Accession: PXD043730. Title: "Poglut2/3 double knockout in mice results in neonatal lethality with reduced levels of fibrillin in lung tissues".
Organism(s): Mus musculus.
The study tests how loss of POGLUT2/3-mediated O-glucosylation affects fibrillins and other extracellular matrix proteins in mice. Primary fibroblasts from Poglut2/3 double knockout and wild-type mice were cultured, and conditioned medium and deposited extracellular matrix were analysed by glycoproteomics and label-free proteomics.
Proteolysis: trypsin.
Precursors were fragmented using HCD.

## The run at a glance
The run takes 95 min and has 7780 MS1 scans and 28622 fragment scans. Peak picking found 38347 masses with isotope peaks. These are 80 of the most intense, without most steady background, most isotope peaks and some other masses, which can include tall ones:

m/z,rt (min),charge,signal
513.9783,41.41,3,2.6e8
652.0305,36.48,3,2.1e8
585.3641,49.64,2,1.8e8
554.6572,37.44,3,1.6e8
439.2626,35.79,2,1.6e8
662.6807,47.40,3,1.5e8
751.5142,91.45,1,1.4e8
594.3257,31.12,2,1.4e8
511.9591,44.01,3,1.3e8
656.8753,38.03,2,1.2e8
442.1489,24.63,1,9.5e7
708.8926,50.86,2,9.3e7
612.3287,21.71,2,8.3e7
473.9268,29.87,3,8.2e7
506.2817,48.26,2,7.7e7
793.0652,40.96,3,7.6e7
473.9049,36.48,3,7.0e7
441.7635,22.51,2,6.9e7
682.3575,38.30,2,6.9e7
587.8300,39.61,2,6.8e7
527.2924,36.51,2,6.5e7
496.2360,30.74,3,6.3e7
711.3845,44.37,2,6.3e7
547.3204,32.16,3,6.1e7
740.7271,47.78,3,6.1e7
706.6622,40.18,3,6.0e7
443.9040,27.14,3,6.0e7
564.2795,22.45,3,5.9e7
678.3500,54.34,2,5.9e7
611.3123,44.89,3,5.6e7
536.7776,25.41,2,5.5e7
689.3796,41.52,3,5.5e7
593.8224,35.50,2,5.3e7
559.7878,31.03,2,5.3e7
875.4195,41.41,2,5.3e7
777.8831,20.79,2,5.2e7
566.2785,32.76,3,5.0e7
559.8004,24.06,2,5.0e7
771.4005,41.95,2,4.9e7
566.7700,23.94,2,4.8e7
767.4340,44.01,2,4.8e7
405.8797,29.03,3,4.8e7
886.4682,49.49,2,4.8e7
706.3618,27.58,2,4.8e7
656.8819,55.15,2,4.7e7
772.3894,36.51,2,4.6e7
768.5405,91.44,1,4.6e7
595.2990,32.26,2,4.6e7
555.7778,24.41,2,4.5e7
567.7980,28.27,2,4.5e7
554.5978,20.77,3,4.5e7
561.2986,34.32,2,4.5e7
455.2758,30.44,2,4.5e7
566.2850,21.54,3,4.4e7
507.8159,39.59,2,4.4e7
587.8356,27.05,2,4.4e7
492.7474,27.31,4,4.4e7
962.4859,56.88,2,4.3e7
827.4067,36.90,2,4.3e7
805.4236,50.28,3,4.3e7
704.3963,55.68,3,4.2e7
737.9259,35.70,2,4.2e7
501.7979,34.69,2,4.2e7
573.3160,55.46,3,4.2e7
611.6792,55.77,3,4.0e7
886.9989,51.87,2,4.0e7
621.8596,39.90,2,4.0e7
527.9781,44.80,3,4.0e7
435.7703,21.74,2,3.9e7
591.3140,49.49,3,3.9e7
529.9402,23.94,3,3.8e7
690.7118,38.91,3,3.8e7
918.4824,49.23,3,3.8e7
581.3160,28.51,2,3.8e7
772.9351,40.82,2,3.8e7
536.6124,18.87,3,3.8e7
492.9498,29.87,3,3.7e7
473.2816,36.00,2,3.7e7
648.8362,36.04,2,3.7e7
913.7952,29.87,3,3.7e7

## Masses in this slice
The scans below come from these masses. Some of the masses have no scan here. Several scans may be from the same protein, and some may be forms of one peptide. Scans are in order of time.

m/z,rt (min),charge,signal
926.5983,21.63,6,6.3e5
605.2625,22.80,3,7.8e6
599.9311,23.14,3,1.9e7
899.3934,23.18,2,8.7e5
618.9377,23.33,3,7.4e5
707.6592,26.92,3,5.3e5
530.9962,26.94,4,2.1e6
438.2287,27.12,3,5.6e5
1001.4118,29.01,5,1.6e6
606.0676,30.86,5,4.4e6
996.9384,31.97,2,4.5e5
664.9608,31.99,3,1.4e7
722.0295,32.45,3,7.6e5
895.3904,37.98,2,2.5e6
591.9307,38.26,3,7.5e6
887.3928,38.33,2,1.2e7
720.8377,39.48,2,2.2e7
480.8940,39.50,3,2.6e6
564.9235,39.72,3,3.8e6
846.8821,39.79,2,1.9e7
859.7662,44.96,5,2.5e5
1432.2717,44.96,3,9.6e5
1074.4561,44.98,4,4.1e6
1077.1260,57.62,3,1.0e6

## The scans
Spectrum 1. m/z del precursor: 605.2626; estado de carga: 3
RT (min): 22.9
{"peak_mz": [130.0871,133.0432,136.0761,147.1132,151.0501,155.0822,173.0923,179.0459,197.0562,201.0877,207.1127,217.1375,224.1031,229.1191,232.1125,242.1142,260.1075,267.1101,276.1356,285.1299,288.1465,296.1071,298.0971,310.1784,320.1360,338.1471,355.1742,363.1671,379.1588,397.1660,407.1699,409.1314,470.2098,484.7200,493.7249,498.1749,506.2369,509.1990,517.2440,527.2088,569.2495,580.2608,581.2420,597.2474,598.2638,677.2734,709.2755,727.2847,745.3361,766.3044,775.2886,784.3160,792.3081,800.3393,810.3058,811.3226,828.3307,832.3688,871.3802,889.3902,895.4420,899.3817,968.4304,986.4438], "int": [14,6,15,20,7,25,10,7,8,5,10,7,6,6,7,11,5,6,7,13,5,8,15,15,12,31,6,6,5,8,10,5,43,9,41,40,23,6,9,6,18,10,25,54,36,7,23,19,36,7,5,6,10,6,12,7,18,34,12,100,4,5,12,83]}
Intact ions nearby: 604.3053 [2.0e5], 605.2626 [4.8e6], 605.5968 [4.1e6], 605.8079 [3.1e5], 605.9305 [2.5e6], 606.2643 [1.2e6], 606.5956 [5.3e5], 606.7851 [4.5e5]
Fragment annotation: nothing assigned
Sequence: none found

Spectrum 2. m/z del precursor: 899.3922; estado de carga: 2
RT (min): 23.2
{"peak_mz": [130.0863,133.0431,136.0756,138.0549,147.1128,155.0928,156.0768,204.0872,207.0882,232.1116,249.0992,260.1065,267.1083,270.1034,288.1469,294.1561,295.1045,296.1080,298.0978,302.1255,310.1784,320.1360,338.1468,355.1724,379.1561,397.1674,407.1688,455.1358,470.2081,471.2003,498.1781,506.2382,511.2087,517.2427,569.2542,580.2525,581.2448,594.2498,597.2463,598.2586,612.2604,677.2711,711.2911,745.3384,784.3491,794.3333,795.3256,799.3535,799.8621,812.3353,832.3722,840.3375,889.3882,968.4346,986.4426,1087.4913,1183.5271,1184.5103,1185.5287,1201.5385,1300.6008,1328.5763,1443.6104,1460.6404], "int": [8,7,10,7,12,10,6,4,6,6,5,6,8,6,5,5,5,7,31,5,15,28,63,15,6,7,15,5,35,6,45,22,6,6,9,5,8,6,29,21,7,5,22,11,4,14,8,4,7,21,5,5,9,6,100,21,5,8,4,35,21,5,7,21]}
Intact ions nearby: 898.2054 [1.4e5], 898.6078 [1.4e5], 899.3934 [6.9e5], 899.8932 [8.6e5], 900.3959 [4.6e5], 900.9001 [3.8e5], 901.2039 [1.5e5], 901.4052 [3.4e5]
Fragment annotation:
- y1 +K, 147.1128
- y2 +Y, 310.1784
- y3 +C[+57.0215], 470.2081
- y4 +Q, 598.2586
- y5 +F, 745.3384
- y6 +S, 832.3722
- y7 +G, 889.3882
- y8 +P, 986.4426
- y9 +T, 1087.4913
- y10 +N, 1201.5385
- y11 +V, 1300.6008
- y12 +C[+57.0215], 1460.6404
- y13(2+) +H, 799.3535
- b3 +AEH, 338.1468
- b4 +C[+57.0215], 498.1781
- b5 +V, 597.2463
- b6 +N, 711.2911
- b7 +T, 812.3353
- b12, 1328.5763
- y1-17, 130.0863
- y4-18, 580.2525
- y4-17, 581.2448
- y8-18, 968.4346
- y10-18, 1183.5271
- y10-17, 1184.5103
- y12-17, 1443.6104
- b3-18, 320.1360
- b7-18, 794.3333
- a5, 569.2542
- internal-C[+57.0215]V-28, 232.1116
- internal-EH-18, 249.0992
- internal-C[+57.0215]V, 260.1065
- internal-EH, 267.1083
- internal-HC[+57.0215]-28, 270.1034
- internal-HC[+57.0215], 298.0978
- internal-HC[+57.0215]V, 397.1674
- internal-HC[+57.0215]VN, 511.2087
- internal-PGSFQ, 517.2427
- internal-PGSFQC[+57.0215], 677.2711
- Imm-C(cam), 133.0431
- Imm-Y, 136.0756
- y13(2+) 13C, 799.8621
Sequence: AEHC[+57.0215]VNTPGSFQC[+57.0215]YK
Confidence: 99%
Source protein: Fibulin-2 (Fbln2, P37889)

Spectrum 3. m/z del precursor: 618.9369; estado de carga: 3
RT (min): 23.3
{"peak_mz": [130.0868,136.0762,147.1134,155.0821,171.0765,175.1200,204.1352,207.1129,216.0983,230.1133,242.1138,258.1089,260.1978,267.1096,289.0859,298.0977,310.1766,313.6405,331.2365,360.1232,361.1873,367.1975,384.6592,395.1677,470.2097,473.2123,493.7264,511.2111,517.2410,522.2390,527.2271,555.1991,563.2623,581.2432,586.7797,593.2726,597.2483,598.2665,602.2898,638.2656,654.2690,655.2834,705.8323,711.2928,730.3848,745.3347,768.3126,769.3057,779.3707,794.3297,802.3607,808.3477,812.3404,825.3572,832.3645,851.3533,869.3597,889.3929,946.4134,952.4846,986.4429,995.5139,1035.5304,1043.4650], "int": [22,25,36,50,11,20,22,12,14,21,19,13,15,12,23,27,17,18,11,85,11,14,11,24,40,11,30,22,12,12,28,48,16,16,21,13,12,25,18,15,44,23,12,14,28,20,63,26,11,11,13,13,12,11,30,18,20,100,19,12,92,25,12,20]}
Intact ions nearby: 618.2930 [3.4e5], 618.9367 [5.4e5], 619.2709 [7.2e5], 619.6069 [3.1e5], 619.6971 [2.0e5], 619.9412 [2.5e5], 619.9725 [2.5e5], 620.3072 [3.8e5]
Against scan 2, the neutral mass is about 57.02 Da heavier. Shared peaks include scan 2's y1, y2, y3, y4, y5, y6, y7 and y8. Shifted by that mass: scan 2's b3 to 395.1677, b4 to 555.1991, b5 to 654.2690, b6 to 768.3126, b7 to 869.3597.
Fragment annotation:
- y1 +K, 147.1134
- y2 +Y, 310.1766
- y3 +C[+57.0215], 470.2097
- y4 +Q, 598.2665
- y5 +F, 745.3347
- y6 +S, 832.3645
- y7 +G, 889.3929
- y8 +P, 986.4429
- y8(2+), 493.7264
- b2 +[+57.0215]-AE, 258.1089
- b3 +H, 395.1677
- b4 +C[+57.0215], 555.1991
- b5 +V, 654.2690
- b6 +N, 768.3126
- b6(2+), 384.6592
- b7 +T, 869.3597
- y1-17, 130.0868
- y4-17, 581.2432
- b7-18, 851.3533
- a2, 230.1133
- internal-PG, 155.0821
- internal-NT, 216.0983
- internal-PGS, 242.1138
- internal-EH, 267.1096
- internal-HC[+57.0215], 298.0977
- internal-HC[+57.0215]VN, 511.2111
- internal-PGSFQ, 517.2410
- Imm-Y, 136.0762
Sequence: [+57.0215]-AEHC[+57.0215]VNTPGSFQC[+57.0215]YK
Confidence: 70%
Also possible: another sequence or form - 30%
Source protein: Fibulin-2 (Fbln2, P37889), if the peptide is right

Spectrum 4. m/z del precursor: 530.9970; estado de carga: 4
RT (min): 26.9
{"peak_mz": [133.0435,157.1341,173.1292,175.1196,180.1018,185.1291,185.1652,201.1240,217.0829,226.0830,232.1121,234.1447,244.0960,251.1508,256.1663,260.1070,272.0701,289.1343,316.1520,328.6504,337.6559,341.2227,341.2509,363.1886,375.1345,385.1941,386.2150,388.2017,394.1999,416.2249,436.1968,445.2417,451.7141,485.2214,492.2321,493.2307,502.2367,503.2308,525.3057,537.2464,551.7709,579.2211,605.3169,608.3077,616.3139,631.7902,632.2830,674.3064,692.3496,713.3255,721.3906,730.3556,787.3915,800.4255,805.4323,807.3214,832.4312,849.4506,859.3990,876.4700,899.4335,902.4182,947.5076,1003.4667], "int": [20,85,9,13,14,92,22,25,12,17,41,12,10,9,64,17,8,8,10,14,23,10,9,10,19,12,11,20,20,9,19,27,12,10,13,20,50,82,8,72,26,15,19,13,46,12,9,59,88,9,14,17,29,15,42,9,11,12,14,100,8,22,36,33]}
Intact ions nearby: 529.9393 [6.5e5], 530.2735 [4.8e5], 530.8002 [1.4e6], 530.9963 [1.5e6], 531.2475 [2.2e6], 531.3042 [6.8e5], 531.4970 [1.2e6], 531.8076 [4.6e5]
Fragment annotation:
- y1 +R, 175.1196
- y3 +C[+57.0215]T, 436.1968
- y4 +T, 537.2464
- y5 +H, 674.3064
- y5(2+), 337.6559
- y6 +L, 787.3915
- y6(2+), 394.1999
- y7 +D, 902.4182
- y7(2+), 451.7141
- y8 +T, 1003.4667
- y8(2+), 502.2367
- y9(2+) +V, 551.7709
- y10(2+) +C[+57.0215], 631.7902
- b2 +KC[+57.0215], 289.1343
- b3 +V, 388.2017
- b4 +D, 503.2308
- b5 +I, 616.3139
- b6 +N, 730.3556
- b7 +E, 859.3990
- y5-18(2+), 328.6504
- y6-18(2+), 385.1941
- y8-18(2+), 493.2307
- b4-18, 485.2214
- b6-17, 713.3255
- internal-VTD, 316.1520
- internal-C[+57.0215]VD, 375.1345
- Imm-C(cam), 133.0435
Sequence: KC[+57.0215]VDINEC[+57.0215]VTDLHTC[+57.0215]TR
Confidence: 99%
Source protein: Fibulin-2 (Fbln2, P37889)
Probable second peptide in the scan: LAALSIEESK, 2+, precursor 530.80. Ions: b2 185.1291, y2 234.1447, b3 256.1663, y3 363.1886, y4 492.2321, y5 605.3169, y6 692.3496, y7 805.4323, y8 876.4700, y9 947.5076

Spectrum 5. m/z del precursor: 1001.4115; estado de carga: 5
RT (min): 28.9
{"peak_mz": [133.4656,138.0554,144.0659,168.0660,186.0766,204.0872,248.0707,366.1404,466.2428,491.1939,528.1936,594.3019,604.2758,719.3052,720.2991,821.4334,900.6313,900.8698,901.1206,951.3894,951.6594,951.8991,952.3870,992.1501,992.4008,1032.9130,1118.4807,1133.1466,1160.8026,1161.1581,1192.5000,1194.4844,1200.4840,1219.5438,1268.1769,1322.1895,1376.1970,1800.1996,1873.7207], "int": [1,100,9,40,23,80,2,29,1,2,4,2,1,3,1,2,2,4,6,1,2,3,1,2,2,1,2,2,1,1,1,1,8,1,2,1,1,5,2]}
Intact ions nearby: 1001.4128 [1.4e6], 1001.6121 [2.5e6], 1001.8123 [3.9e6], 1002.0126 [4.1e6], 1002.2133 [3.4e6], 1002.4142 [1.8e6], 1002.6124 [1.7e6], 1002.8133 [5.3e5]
Fragment annotation: nothing assigned
Sequence: not identified

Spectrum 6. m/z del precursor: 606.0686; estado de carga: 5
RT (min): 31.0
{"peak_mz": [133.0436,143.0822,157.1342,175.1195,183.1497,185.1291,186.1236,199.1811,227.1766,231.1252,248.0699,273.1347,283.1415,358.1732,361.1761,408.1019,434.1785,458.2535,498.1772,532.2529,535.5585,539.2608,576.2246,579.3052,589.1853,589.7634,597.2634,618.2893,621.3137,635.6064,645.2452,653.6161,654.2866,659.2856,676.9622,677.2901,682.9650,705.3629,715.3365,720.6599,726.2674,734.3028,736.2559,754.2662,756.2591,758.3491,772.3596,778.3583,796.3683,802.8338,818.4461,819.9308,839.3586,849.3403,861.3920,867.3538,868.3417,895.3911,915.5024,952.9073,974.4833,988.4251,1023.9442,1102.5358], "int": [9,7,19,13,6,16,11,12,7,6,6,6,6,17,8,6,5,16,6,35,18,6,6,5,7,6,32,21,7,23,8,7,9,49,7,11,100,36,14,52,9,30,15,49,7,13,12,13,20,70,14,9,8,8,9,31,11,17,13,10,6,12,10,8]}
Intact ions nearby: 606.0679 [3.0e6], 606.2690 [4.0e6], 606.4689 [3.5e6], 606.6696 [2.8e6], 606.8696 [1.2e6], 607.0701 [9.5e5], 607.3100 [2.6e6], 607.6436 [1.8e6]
Fragment annotation:
- y1 +R, 175.1195
- y5(2+), 361.1761
- y8(2+) +VNE, 532.2529
- y9(2+) +D, 589.7634
- y10(2+) +E, 654.2866
- y11(2+) +C[+57.0215], 734.3028
- y12(2+) +H, 802.8338
- y12(3+), 535.5585
- y14(2+) +GK, 895.3911
- y14(3+), 597.2634
- y15(2+) +D, 952.9073
- y15(3+), 635.6064
- y16(2+) +A, 988.4251
- y16(3+), 659.2856
- y17(2+) +A, 1023.9442
- y17(3+), 682.9650
- y18(3+) +L, 720.6599
- y19(3+) +L, 758.3491
- b2 +C[+57.0215]S, 248.0699
- b3 +C[+57.0215], 408.1019
- b7, 754.2662
- b8 +L, 867.3538
- b6-18, 589.1853
- b7-18, 736.2559
- b8-18, 849.3403
- a1, 133.0436
- a7, 726.2674
- a8, 839.3586
- internal-AA, 143.0822
- internal-LA-28, 157.1342
- internal-LA, 185.1291
- internal-GK, 186.1236
- internal-LL-28, 199.1811
- internal-LL, 227.1766
Sequence: C[+57.0215]SC[+57.0215]AAGFLLAADGKHC[+57.0215]EDVNEC[+57.0215]ETRR
Confidence: 99%
Source protein: Fibulin-2 (Fbln2, P37889)

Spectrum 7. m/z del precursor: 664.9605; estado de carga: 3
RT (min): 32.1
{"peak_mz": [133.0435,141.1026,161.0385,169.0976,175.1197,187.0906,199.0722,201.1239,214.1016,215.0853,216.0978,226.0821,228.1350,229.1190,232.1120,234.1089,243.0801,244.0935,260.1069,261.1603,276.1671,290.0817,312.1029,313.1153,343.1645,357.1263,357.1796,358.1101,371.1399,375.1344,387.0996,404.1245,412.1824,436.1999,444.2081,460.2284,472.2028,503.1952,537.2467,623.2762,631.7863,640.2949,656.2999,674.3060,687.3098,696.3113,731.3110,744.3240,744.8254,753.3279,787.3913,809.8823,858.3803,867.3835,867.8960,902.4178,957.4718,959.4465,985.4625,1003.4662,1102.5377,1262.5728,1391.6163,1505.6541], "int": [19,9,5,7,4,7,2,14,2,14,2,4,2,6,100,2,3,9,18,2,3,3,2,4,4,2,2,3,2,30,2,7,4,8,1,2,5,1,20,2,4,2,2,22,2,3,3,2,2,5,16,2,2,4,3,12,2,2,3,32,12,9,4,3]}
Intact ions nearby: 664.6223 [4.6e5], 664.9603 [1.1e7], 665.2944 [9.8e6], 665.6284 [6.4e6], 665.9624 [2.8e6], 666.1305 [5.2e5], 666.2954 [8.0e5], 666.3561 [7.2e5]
Relative to scan 4, this peptide measures about 128.10 Da lighter. Recurring here: scan 4's y1, y3, y4, y5, y6, y7, y8 and y10(2+). Shifted by that mass: that scan's b3 to 260.1069 (b2 here), b4 to 375.1344 (b3 here), b7 to 731.3110 (b6 here).
Fragment annotation:
- y1 +R, 175.1197
- y2 +T, 276.1671
- y3 +C[+57.0215], 436.1999
- y4 +T, 537.2467
- y5 +H, 674.3060
- y6 +L, 787.3913
- y7 +D, 902.4178
- y8 +T, 1003.4662
- y9 +V, 1102.5377
- y10 +C[+57.0215], 1262.5728
- y10(2+), 631.7863
- y11 +E, 1391.6163
- y11(2+), 696.3113
- y12 +N, 1505.6541
- y12(2+), 753.3279
- y13(2+) +I, 809.8823
- y14(2+) +D, 867.3835
- b2 +C[+57.0215]V, 260.1069
- b3 +D, 375.1344
- b6 +INE, 731.3110
- y5-18, 656.2999
- y8-18, 985.4625
- y10-17(2+), 623.2762
- y11-18(2+), 687.3098
- y12-18(2+), 744.3240
- y12-17(2+), 744.8254
- y14-18(2+), 858.3803
- b3-18, 357.1263
- a1, 133.0435
- a2, 232.1120
- internal-VT, 201.1239
- internal-NE-28, 216.0978
- internal-NE-18, 226.0821
- internal-IN, 228.1350
- internal-DI, 229.1190
- internal-NE, 244.0935
- internal-EC[+57.0215], 290.0817
- internal-DIN, 343.1645
- internal-INE, 357.1796
- internal-NEC[+57.0215], 404.1245
- internal-DINE, 472.2028
- internal-NEC[+57.0215]V, 503.1952
Sequence: C[+57.0215]VDINEC[+57.0215]VTDLHTC[+57.0215]TR
Confidence: 99%
Source protein: Fibulin-2 (Fbln2, P37889)

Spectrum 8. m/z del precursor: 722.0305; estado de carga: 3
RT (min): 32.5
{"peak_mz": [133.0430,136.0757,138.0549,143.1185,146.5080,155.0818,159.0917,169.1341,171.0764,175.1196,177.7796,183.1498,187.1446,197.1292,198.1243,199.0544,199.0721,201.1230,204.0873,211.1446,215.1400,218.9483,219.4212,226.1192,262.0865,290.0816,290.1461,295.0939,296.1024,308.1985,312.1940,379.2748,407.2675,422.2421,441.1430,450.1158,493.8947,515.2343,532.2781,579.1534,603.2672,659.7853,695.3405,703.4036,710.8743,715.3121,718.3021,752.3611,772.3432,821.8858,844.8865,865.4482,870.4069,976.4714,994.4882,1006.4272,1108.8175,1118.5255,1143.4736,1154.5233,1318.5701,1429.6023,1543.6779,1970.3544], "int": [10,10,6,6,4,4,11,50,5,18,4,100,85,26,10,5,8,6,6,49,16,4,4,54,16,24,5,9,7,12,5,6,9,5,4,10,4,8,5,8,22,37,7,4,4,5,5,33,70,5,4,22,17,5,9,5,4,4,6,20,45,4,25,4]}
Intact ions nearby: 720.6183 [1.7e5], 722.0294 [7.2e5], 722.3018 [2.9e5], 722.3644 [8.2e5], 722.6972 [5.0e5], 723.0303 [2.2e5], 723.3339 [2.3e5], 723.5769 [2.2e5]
Fragment annotation:
- y1 +R, 175.1196
- y5, 603.2672
- y6 +D, 718.3021
- y8 +C[+57.0215]K, 1006.4272
- y11 +PNT, 1318.5701
- y11(2+), 659.7853
- y13 +PQ, 1543.6779
- y13(2+), 772.3432
- y14(2+) +V, 821.8858
- y15(2+) +P, 870.4069
- b2 +TI, 215.1400
- b3 +P, 312.1940
- y12-17, 1429.6023
- y12-17(2+), 715.3121
- b2-18, 197.1292
- b4-18, 407.2675
- a2, 187.1446
- internal-PLP, 308.1985
- internal-PVPQ, 422.2421
- Imm-C(cam), 133.0430
Sequence: TIPLPVPQPNTC[+57.0215]KDNGPC[+57.0215]R
Confidence: 99%
Source protein: Fibulin-2 (Fbln2, P37889)

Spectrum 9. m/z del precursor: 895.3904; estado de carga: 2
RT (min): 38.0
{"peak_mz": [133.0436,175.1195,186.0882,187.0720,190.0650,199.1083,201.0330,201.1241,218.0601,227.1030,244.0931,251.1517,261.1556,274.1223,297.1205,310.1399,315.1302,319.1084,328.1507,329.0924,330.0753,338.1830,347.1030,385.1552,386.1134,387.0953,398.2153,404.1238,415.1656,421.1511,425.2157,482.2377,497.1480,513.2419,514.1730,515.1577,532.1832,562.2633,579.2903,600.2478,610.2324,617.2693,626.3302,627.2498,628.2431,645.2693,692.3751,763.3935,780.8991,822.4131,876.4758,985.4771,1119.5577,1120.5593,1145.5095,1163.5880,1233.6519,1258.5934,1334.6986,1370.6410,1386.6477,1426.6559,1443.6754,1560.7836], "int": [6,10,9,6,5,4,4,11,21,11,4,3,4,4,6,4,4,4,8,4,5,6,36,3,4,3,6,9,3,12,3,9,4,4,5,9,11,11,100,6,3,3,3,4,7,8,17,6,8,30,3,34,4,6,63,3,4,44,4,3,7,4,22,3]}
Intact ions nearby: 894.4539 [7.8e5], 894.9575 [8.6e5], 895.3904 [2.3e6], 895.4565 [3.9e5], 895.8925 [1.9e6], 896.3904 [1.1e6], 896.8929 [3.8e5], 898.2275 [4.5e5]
Fragment annotation: nothing assigned
Sequence: unidentified

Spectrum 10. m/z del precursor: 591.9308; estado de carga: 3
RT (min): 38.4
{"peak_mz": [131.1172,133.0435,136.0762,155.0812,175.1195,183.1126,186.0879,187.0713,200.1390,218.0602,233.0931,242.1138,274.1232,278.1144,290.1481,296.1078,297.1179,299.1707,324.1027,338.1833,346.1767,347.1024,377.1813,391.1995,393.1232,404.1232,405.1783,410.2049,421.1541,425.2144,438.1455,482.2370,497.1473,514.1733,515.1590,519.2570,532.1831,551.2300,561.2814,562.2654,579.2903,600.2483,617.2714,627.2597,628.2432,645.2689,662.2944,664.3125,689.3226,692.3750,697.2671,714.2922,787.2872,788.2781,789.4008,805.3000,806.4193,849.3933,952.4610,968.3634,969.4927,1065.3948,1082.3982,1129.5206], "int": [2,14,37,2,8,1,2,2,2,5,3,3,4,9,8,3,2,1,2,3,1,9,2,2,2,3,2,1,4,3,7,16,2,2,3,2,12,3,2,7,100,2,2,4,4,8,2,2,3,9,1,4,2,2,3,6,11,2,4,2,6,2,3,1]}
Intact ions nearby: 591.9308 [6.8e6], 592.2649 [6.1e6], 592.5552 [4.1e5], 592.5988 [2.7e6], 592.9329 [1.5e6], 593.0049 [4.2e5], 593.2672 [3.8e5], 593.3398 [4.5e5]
Fragment annotation:
- y1 +R, 175.1195
- y2 +Y, 338.1833
- y3 +S, 425.2144
- y4 +G, 482.2370
- y5 +P, 579.2903
- y5(2+), 290.1481
- y6 +L, 692.3750
- y7 +N, 806.4193
- y9 +C[+57.0215]Y, 1129.5206
- b2 +C[+57.0215]G, 218.0602
- b3 +E, 347.1024
- b4 +G, 404.1232
- b5 +Q, 532.1831
- b6 +L, 645.2689
- b7 +C[+57.0215], 805.3000
- b8 +Y, 968.3634
- b9 +N, 1082.3982
- y5-18, 561.2814
- y5-17, 562.2654
- y8-17, 952.4610
- b5-18, 514.1733
- b5-17, 515.1590
- b6-18, 627.2597
- b6-17, 628.2432
- b7-18, 787.2872
- b7-17, 788.2781
- a1, 133.0435
- a6, 617.2714
- internal-PG, 155.0812
- internal-GQ, 186.0879
- internal-GE, 187.0713
- internal-PGS, 242.1138
- internal-LC[+57.0215], 274.1232
- internal-YN, 278.1144
- internal-C[+57.0215]Y-28, 296.1078
- internal-GQL, 299.1707
- internal-C[+57.0215]Y, 324.1027
- internal-YNL, 391.1995
- internal-PGSY, 405.1783
- internal-C[+57.0215]YN, 438.1455
- internal-LC[+57.0215]YN, 551.2300
- Imm-Y, 136.0762
Sequence: C[+57.0215]GEGQLC[+57.0215]YNLPGSYR
Confidence: 99%
Source protein: Fibulin-2 (Fbln2, P37889)

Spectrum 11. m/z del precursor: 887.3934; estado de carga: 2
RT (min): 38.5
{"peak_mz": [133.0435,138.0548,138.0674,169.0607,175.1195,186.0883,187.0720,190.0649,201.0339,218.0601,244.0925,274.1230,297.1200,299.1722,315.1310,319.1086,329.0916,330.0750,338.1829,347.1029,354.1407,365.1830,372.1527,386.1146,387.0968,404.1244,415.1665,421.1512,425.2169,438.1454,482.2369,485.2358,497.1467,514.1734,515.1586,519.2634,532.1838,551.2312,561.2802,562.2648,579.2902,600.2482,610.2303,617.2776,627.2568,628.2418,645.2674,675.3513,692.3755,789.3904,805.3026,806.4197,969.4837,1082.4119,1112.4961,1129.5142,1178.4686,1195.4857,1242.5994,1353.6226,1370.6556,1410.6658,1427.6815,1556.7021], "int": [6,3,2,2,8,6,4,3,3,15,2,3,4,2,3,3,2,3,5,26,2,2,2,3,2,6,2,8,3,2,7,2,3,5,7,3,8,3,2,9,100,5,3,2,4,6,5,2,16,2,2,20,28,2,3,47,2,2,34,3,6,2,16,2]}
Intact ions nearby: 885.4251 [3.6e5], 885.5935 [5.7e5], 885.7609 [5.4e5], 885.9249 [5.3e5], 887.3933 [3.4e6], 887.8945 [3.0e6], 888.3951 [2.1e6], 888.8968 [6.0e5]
The same neutral mass as scan 10, in a different charge state and at about the same time. Recurring here: scan 10's y1, y2, y3, y4, y5, y6, y7 and y9.
Fragment annotation:
- y1 +R, 175.1195
- y2 +Y, 338.1829
- y3 +S, 425.2169
- y4 +G, 482.2369
- y5 +P, 579.2902
- y6 +L, 692.3755
- y7 +N, 806.4197
- y8 +Y, 969.4837
- y9 +C[+57.0215], 1129.5142
- y10 +L, 1242.5994
- y11 +Q, 1370.6556
- y12 +G, 1427.6815
- b2 +C[+57.0215]G, 218.0601
- b3 +E, 347.1029
- b4 +G, 404.1244
- b5 +Q, 532.1838
- b6 +L, 645.2674
- b7 +C[+57.0215], 805.3026
- b9 +YN, 1082.4119
- b10 +L, 1195.4857
- y5-18, 561.2802
- y5-17, 562.2648
- y6-17, 675.3513
- y7-17, 789.3904
- y9-17, 1112.4961
- y11-17, 1353.6226
- b3-18, 329.0916
- b4-18, 386.1146
- b5-18, 514.1734
- b5-17, 515.1586
- b6-18, 627.2568
- b6-17, 628.2418
- b10-17, 1178.4686
- a1, 133.0435
- a2, 190.0649
- a3, 319.1086
- a6, 617.2776
- internal-GE-18, 169.0607
- internal-GQ, 186.0883
- internal-GE, 187.0720
- internal-GEG, 244.0925
- internal-LC[+57.0215], 274.1230
- internal-EGQ-18, 297.1200
- internal-GQL, 299.1722
- internal-EGQ, 315.1310
- internal-GEGQ, 372.1527
- internal-C[+57.0215]YN, 438.1454
- internal-LC[+57.0215]YN, 551.2312
Sequence: C[+57.0215]GEGQLC[+57.0215]YNLPGSYR
Confidence: 99%
Source protein: Fibulin-2 (Fbln2, P37889)

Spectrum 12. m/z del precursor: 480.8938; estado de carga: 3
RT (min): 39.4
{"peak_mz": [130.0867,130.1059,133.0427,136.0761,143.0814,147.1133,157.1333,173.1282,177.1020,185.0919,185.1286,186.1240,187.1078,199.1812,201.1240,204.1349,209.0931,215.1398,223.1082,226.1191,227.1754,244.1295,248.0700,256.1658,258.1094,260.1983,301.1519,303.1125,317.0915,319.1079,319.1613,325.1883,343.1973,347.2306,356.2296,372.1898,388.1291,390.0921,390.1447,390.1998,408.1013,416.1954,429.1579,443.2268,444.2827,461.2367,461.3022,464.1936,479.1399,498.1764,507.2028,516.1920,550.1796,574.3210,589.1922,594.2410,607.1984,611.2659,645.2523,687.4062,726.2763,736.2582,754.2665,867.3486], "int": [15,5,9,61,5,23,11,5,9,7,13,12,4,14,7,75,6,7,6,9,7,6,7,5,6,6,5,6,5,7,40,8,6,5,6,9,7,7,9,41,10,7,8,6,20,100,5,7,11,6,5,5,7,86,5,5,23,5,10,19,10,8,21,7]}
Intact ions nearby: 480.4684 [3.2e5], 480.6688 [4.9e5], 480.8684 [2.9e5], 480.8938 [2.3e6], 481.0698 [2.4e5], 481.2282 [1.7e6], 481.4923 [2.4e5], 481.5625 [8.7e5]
Compared with scan 6, the neutral mass is about 1585.65 Da lighter. Recurring here: that scan's b2, b3, b7 and b8.
Fragment annotation:
- y1 +K, 147.1133
- y2 +G, 204.1349
- y3 +D, 319.1613
- y4 +A, 390.1998
- y5 +A, 461.2367
- y6 +L, 574.3210
- y7 +L, 687.4062
- b2 +C[+57.0215]S, 248.0700
- b3 +C[+57.0215], 408.1013
- b4 +A, 479.1399
- b5 +A, 550.1796
- b6 +G, 607.1984
- b7 +F, 754.2665
- b8 +L, 867.3486
- y1-17, 130.0867
- y2-18, 186.1240
- y2-17, 187.1078
- y3-18, 301.1519
- y4-18, 372.1898
- y5-18, 443.2268
- b3-18, 390.0921
- b6-18, 589.1922
- b7-18, 736.2582
- a1, 133.0427
- a7, 726.2763
- internal-AA, 143.0814
- internal-LA-28, 157.1333
- internal-LA, 185.1286
- internal-LL-28, 199.1812
- internal-LL, 227.1754
- internal-LAA, 256.1658
- internal-AAD, 258.1094
- internal-C[+57.0215]AA, 303.1125
- internal-SC[+57.0215]A, 319.1079
- internal-SC[+57.0215]AA, 390.1447
Sequence: C[+57.0215]SC[+57.0215]AAGFLLAADGK
Confidence: 99%
Source protein: Fibulin-2 (Fbln2, P37889)

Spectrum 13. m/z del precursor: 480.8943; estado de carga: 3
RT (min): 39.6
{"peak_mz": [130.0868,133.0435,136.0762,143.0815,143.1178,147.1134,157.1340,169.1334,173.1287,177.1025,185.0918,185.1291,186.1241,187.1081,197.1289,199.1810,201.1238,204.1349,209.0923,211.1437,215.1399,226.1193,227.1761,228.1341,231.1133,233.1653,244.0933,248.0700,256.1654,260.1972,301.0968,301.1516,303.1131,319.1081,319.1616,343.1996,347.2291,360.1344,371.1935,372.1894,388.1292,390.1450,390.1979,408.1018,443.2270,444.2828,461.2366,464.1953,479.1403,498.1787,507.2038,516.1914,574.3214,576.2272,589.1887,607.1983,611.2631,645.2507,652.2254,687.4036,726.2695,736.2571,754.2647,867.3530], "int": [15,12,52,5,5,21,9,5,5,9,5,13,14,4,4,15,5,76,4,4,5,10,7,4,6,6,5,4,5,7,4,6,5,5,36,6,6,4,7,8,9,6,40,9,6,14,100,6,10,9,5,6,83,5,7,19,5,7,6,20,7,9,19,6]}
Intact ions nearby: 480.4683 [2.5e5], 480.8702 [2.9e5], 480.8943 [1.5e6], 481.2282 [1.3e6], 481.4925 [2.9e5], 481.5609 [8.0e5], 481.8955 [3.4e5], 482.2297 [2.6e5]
Same precursor as scan 12 and at about the same time. Recurring here: that scan's b8, y1, y2, y3, y4, y5, y6 and y7.
Fragment annotation:
- y1 +K, 147.1134
- y2 +G, 204.1349
- y3 +D, 319.1616
- y4 +A, 390.1979
- y5 +A, 461.2366
- y6 +L, 574.3214
- y7 +L, 687.4036
- b2 +C[+57.0215]S, 248.0700
- b3 +C[+57.0215], 408.1018
- b4 +A, 479.1403
- b6 +AG, 607.1983
- b7 +F, 754.2647
- b8 +L, 867.3530
- y1-17, 130.0868
- y2-18, 186.1241
- y2-17, 187.1081
- y3-18, 301.1516
- y4-18, 372.1894
- y5-18, 443.2270
- b6-18, 589.1887
- b7-18, 736.2571
- a1, 133.0435
- a7, 726.2695
- internal-AA, 143.0815
- internal-LA-28, 157.1340
- internal-LA, 185.1291
- internal-LL-28, 199.1810
- internal-LL, 227.1761
- internal-ADG, 244.0933
- internal-LAA, 256.1654
- internal-SC[+57.0215]A-18, 301.0968
- internal-C[+57.0215]AA, 303.1131
- internal-SC[+57.0215]A, 319.1081
- internal-C[+57.0215]AAG, 360.1344
- internal-LAAD, 371.1935
- internal-SC[+57.0215]AA, 390.1450
Sequence: C[+57.0215]SC[+57.0215]AAGFLLAADGK
Confidence: 99%
Source protein: Fibulin-2 (Fbln2, P37889)

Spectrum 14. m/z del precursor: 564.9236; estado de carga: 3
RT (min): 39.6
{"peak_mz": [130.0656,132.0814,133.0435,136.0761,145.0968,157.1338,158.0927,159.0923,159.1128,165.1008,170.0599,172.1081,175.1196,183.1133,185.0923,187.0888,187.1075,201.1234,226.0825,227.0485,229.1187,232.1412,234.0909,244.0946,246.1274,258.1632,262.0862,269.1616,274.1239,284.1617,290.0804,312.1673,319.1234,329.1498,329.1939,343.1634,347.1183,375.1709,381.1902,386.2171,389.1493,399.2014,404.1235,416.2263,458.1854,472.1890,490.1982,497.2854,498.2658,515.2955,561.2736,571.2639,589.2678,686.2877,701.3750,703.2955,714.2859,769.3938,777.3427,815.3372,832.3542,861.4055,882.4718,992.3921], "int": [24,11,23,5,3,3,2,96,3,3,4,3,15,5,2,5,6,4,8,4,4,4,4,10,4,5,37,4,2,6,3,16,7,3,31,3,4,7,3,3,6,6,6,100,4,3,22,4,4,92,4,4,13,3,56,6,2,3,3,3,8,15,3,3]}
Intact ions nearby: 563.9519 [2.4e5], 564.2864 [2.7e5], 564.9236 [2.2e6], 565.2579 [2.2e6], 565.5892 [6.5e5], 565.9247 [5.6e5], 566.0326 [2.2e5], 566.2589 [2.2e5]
Fragment annotation:
- y1 +R, 175.1196
- y2 +G, 232.1412
- y3 +P, 329.1939
- y3(2+), 165.1008
- y4 +S, 416.2263
- y5 +V, 515.2955
- y6 +W, 701.3750
- y7 +C[+57.0215], 861.4055
- b2 +TC[+57.0215], 262.0862
- b3 +I, 375.1709
- b4 +D, 490.1982
- b5 +V, 589.2678
- b7 +NE, 832.3542
- b8 +C[+57.0215], 992.3921
- y1-17, 158.0927
- y3-17, 312.1673
- y4-17, 399.2014
- y5-18, 497.2854
- y5-17, 498.2658
- b4-18, 472.1890
- b6-17, 686.2877
- a2, 234.0909
- a5, 561.2736
- internal-VS-28, 159.1128
- internal-SP, 185.0923
- internal-VS, 187.1075
- internal-ID-28, 201.1234
- internal-NE-18, 226.0825
- internal-ID, 229.1187
- internal-NE, 244.0946
- internal-C[+57.0215]I-28, 246.1274
- internal-C[+57.0215]I, 274.1239
- internal-VSP, 284.1617
- internal-EC[+57.0215], 290.0804
- internal-C[+57.0215]W-28, 319.1234
- internal-VNE, 343.1634
- internal-C[+57.0215]W, 347.1183
- internal-C[+57.0215]ID, 389.1493
- internal-NEC[+57.0215], 404.1235
- Imm-C(cam), 133.0435
- Imm-W, 159.0923
Sequence: TC[+57.0215]IDVNEC[+57.0215]WVSPGR
Confidence: 99%
Source protein: Fibulin-2 (Fbln2, P37889)

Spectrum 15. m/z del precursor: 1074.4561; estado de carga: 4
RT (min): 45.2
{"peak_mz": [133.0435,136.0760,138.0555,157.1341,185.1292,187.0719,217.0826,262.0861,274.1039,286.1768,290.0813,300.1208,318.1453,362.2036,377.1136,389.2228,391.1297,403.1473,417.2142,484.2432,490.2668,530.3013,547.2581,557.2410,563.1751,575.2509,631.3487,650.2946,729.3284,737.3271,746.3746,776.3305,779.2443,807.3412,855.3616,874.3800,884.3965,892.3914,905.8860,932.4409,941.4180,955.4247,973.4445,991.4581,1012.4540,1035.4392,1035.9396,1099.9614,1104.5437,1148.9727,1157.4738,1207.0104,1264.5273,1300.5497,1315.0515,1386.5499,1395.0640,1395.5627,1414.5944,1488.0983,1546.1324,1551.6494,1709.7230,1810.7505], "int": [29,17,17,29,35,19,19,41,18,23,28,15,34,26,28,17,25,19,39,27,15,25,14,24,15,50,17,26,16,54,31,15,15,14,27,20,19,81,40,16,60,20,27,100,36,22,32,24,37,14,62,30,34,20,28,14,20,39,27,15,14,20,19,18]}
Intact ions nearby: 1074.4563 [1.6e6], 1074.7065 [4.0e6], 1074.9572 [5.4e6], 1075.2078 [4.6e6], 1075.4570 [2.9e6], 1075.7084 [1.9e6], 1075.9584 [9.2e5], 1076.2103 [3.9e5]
Fragment annotation:
- y3 +NTK, 362.2036
- y4 +Q, 490.2668
- y5 +C[+57.0215], 650.2946
- y6 +S, 737.3271
- y7 +F, 884.3965
- y8 +G, 941.4180
- y9 +A, 1012.4540
- y11 +C[+57.0215]Q, 1300.5497
- y12 +N, 1414.5944
- y13 +H, 1551.6494
- y13(2+), 776.3305
- y15 +GT, 1709.7230
- y15(2+), 855.3616
- y16 +T, 1810.7505
- y16(2+), 905.8860
- y17(2+) +V, 955.4247
- y18(2+) +C[+57.0215], 1035.4392
- y19(2+) +E, 1099.9614
- y20(2+) +D, 1157.4738
- y21(2+) +V, 1207.0104
- y22(2+) +D, 1264.5273
- y23(2+) +T, 1315.0515
- y24(2+) +C[+57.0215], 1395.0640
- y26(2+) +GE, 1488.0983
- b2 +AL, 185.1292
- b3 +T, 286.1768
- b5 +C[+57.0215]E, 575.2509
- b7 +PG, 729.3284
- b8 +Y, 892.3914
- b9 +V, 991.4581
- b10 +L, 1104.5437
- y20-17(2+), 1148.9727
- y24-17(2+), 1386.5499
- b5-18, 557.2410
- b8-18, 874.3800
- b9-18, 973.4445
- a2, 157.1341
- a5, 547.2581
- internal-GE, 187.0719
- internal-TD, 217.0826
- internal-TC[+57.0215], 262.0861
- internal-TDG, 274.1039
- internal-C[+57.0215]E, 290.0813
- internal-PGY, 318.1453
- internal-C[+57.0215]TD, 377.1136
- internal-TC[+57.0215]E, 391.1297
- internal-TDGE, 403.1473
- internal-PGYV, 417.2142
- internal-PGYVL, 530.3013
- internal-PGYVLT, 631.3487
- Imm-C(cam), 133.0435
- Imm-Y, 136.0760
- y18(2+) 13C, 1035.9396
- y24(2+) 13C, 1395.5627
Sequence: ALTC[+57.0215]EPGYVLTDGEC[+57.0215]TDVDEC[+57.0215]VTGTHNC[+57.0215]QAGFSC[+57.0215]QNTK
Confidence: 99%
Source protein: Fibulin-2 (Fbln2, P37889)

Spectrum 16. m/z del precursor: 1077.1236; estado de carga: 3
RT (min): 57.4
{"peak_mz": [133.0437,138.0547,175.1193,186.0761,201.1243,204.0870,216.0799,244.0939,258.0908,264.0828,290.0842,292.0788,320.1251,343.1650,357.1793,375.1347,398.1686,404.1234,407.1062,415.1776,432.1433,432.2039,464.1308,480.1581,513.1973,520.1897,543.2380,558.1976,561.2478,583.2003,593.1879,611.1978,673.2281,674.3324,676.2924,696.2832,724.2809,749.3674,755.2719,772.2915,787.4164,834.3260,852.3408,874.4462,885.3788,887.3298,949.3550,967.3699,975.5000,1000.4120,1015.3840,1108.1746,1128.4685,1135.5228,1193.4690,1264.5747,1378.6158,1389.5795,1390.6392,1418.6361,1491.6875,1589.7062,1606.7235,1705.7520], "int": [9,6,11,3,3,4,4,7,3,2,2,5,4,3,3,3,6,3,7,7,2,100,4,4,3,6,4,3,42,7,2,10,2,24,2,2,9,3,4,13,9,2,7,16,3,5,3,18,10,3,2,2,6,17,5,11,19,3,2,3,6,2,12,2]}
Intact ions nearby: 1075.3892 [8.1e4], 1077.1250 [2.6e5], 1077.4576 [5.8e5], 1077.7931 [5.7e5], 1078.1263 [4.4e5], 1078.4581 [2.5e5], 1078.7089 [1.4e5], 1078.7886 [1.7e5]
Fragment annotation:
- y1 +R, 175.1193
- y3 +PC[+57.0215], 432.2039
- y4 +E, 561.2478
- y5 +L, 674.3324
- y6 +L, 787.4164
- y7 +S, 874.4462
- y8 +T, 975.5000
- y9 +C[+57.0215], 1135.5228
- y10 +E, 1264.5747
- y11 +N, 1378.6158
- y12 +I, 1491.6875
- y13 +D, 1606.7235
- b2 +C[+57.0215]M, 292.0788
- b3 +D, 407.1062
- b4 +G, 464.1308
- b5 +F, 611.1978
- b6 +L, 724.2809
- b7 +Q, 852.3408
- b8 +D, 967.3699
- b10 +PE, 1193.4690
- y3-17, 415.1776
- y4-18, 543.2380
- y13-17, 1589.7062
- b5-18, 593.1879
- b7-18, 834.3260
- b8-18, 949.3550
- a1, 133.0437
- a2, 264.0828
- a5, 583.2003
- a6, 696.2832
- internal-SL, 201.1243
- internal-QD, 244.0939
- internal-PC[+57.0215], 258.0908
- internal-EC[+57.0215], 290.0842
- internal-DGF, 320.1251
- internal-DIN, 343.1650
- internal-LQD, 357.1793
- internal-C[+57.0215]VD, 375.1347
- internal-PEGN, 398.1686
- internal-NEC[+57.0215], 404.1234
- internal-PEGNC[+57.0215], 558.1976
Sequence: C[+57.0215]MDGFLQDPEGNC[+57.0215]VDINEC[+57.0215]TSLLEPC[+57.0215]R
Confidence: 99%
Source protein: Fibulin-2 (Fbln2, P37889)

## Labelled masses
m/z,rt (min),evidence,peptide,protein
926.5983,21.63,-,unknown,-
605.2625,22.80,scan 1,unknown,-
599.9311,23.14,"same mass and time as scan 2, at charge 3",AEHC[+57.0215]VNTPGSFQC[+57.0215]YK,Fbln2
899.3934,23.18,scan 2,AEHC[+57.0215]VNTPGSFQC[+57.0215]YK,Fbln2
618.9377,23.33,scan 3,[+57.0215]-AEHC[+57.0215]VNTPGSFQC[+57.0215]YK (uncertain),"Fbln2, if the peptide is right"
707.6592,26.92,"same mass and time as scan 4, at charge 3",KC[+57.0215]VDINEC[+57.0215]VTDLHTC[+57.0215]TR,Fbln2
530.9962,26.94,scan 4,KC[+57.0215]VDINEC[+57.0215]VTDLHTC[+57.0215]TR,Fbln2
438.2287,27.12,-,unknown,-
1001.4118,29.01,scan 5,unknown,-
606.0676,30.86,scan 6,C[+57.0215]SC[+57.0215]AAGFLLAADGKHC[+57.0215]EDVNEC[+57.0215]ETRR,Fbln2
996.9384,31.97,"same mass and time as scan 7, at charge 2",C[+57.0215]VDINEC[+57.0215]VTDLHTC[+57.0215]TR,Fbln2
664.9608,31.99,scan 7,C[+57.0215]VDINEC[+57.0215]VTDLHTC[+57.0215]TR,Fbln2
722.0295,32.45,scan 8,TIPLPVPQPNTC[+57.0215]KDNGPC[+57.0215]R,Fbln2
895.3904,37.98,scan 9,unknown,-
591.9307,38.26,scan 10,C[+57.0215]GEGQLC[+57.0215]YNLPGSYR,Fbln2
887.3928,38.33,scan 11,C[+57.0215]GEGQLC[+57.0215]YNLPGSYR,Fbln2
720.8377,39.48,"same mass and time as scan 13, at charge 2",C[+57.0215]SC[+57.0215]AAGFLLAADGK,Fbln2
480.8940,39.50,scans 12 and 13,C[+57.0215]SC[+57.0215]AAGFLLAADGK,Fbln2
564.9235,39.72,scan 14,TC[+57.0215]IDVNEC[+57.0215]WVSPGR,Fbln2
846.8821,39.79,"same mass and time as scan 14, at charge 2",TC[+57.0215]IDVNEC[+57.0215]WVSPGR,Fbln2
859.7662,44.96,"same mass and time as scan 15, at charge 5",ALTC[+57.0215]EPGYVLTDGEC[+57.0215]TDVDEC[+57.0215]VTGTHNC[+57.0215]QAGFSC[+57.0215]QNTK,Fbln2
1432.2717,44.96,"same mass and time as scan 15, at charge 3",ALTC[+57.0215]EPGYVLTDGEC[+57.0215]TDVDEC[+57.0215]VTGTHNC[+57.0215]QAGFSC[+57.0215]QNTK,Fbln2
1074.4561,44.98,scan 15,ALTC[+57.0215]EPGYVLTDGEC[+57.0215]TDVDEC[+57.0215]VTGTHNC[+57.0215]QAGFSC[+57.0215]QNTK,Fbln2
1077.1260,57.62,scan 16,C[+57.0215]MDGFLQDPEGNC[+57.0215]VDINEC[+57.0215]TSLLEPC[+57.0215]R,Fbln2

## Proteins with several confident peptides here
- Scans 2, 4, 6, 7, 8, 10, 11, 12, 13, 14, 15 and 16: 10 peptides of Fibulin-2 (Fbln2, P37889). These scans cover residues 662-680, 753-822, 833-859, 906-920, 935-948 and 963-988 of its 1221 residues. Scan 3 may belong here too.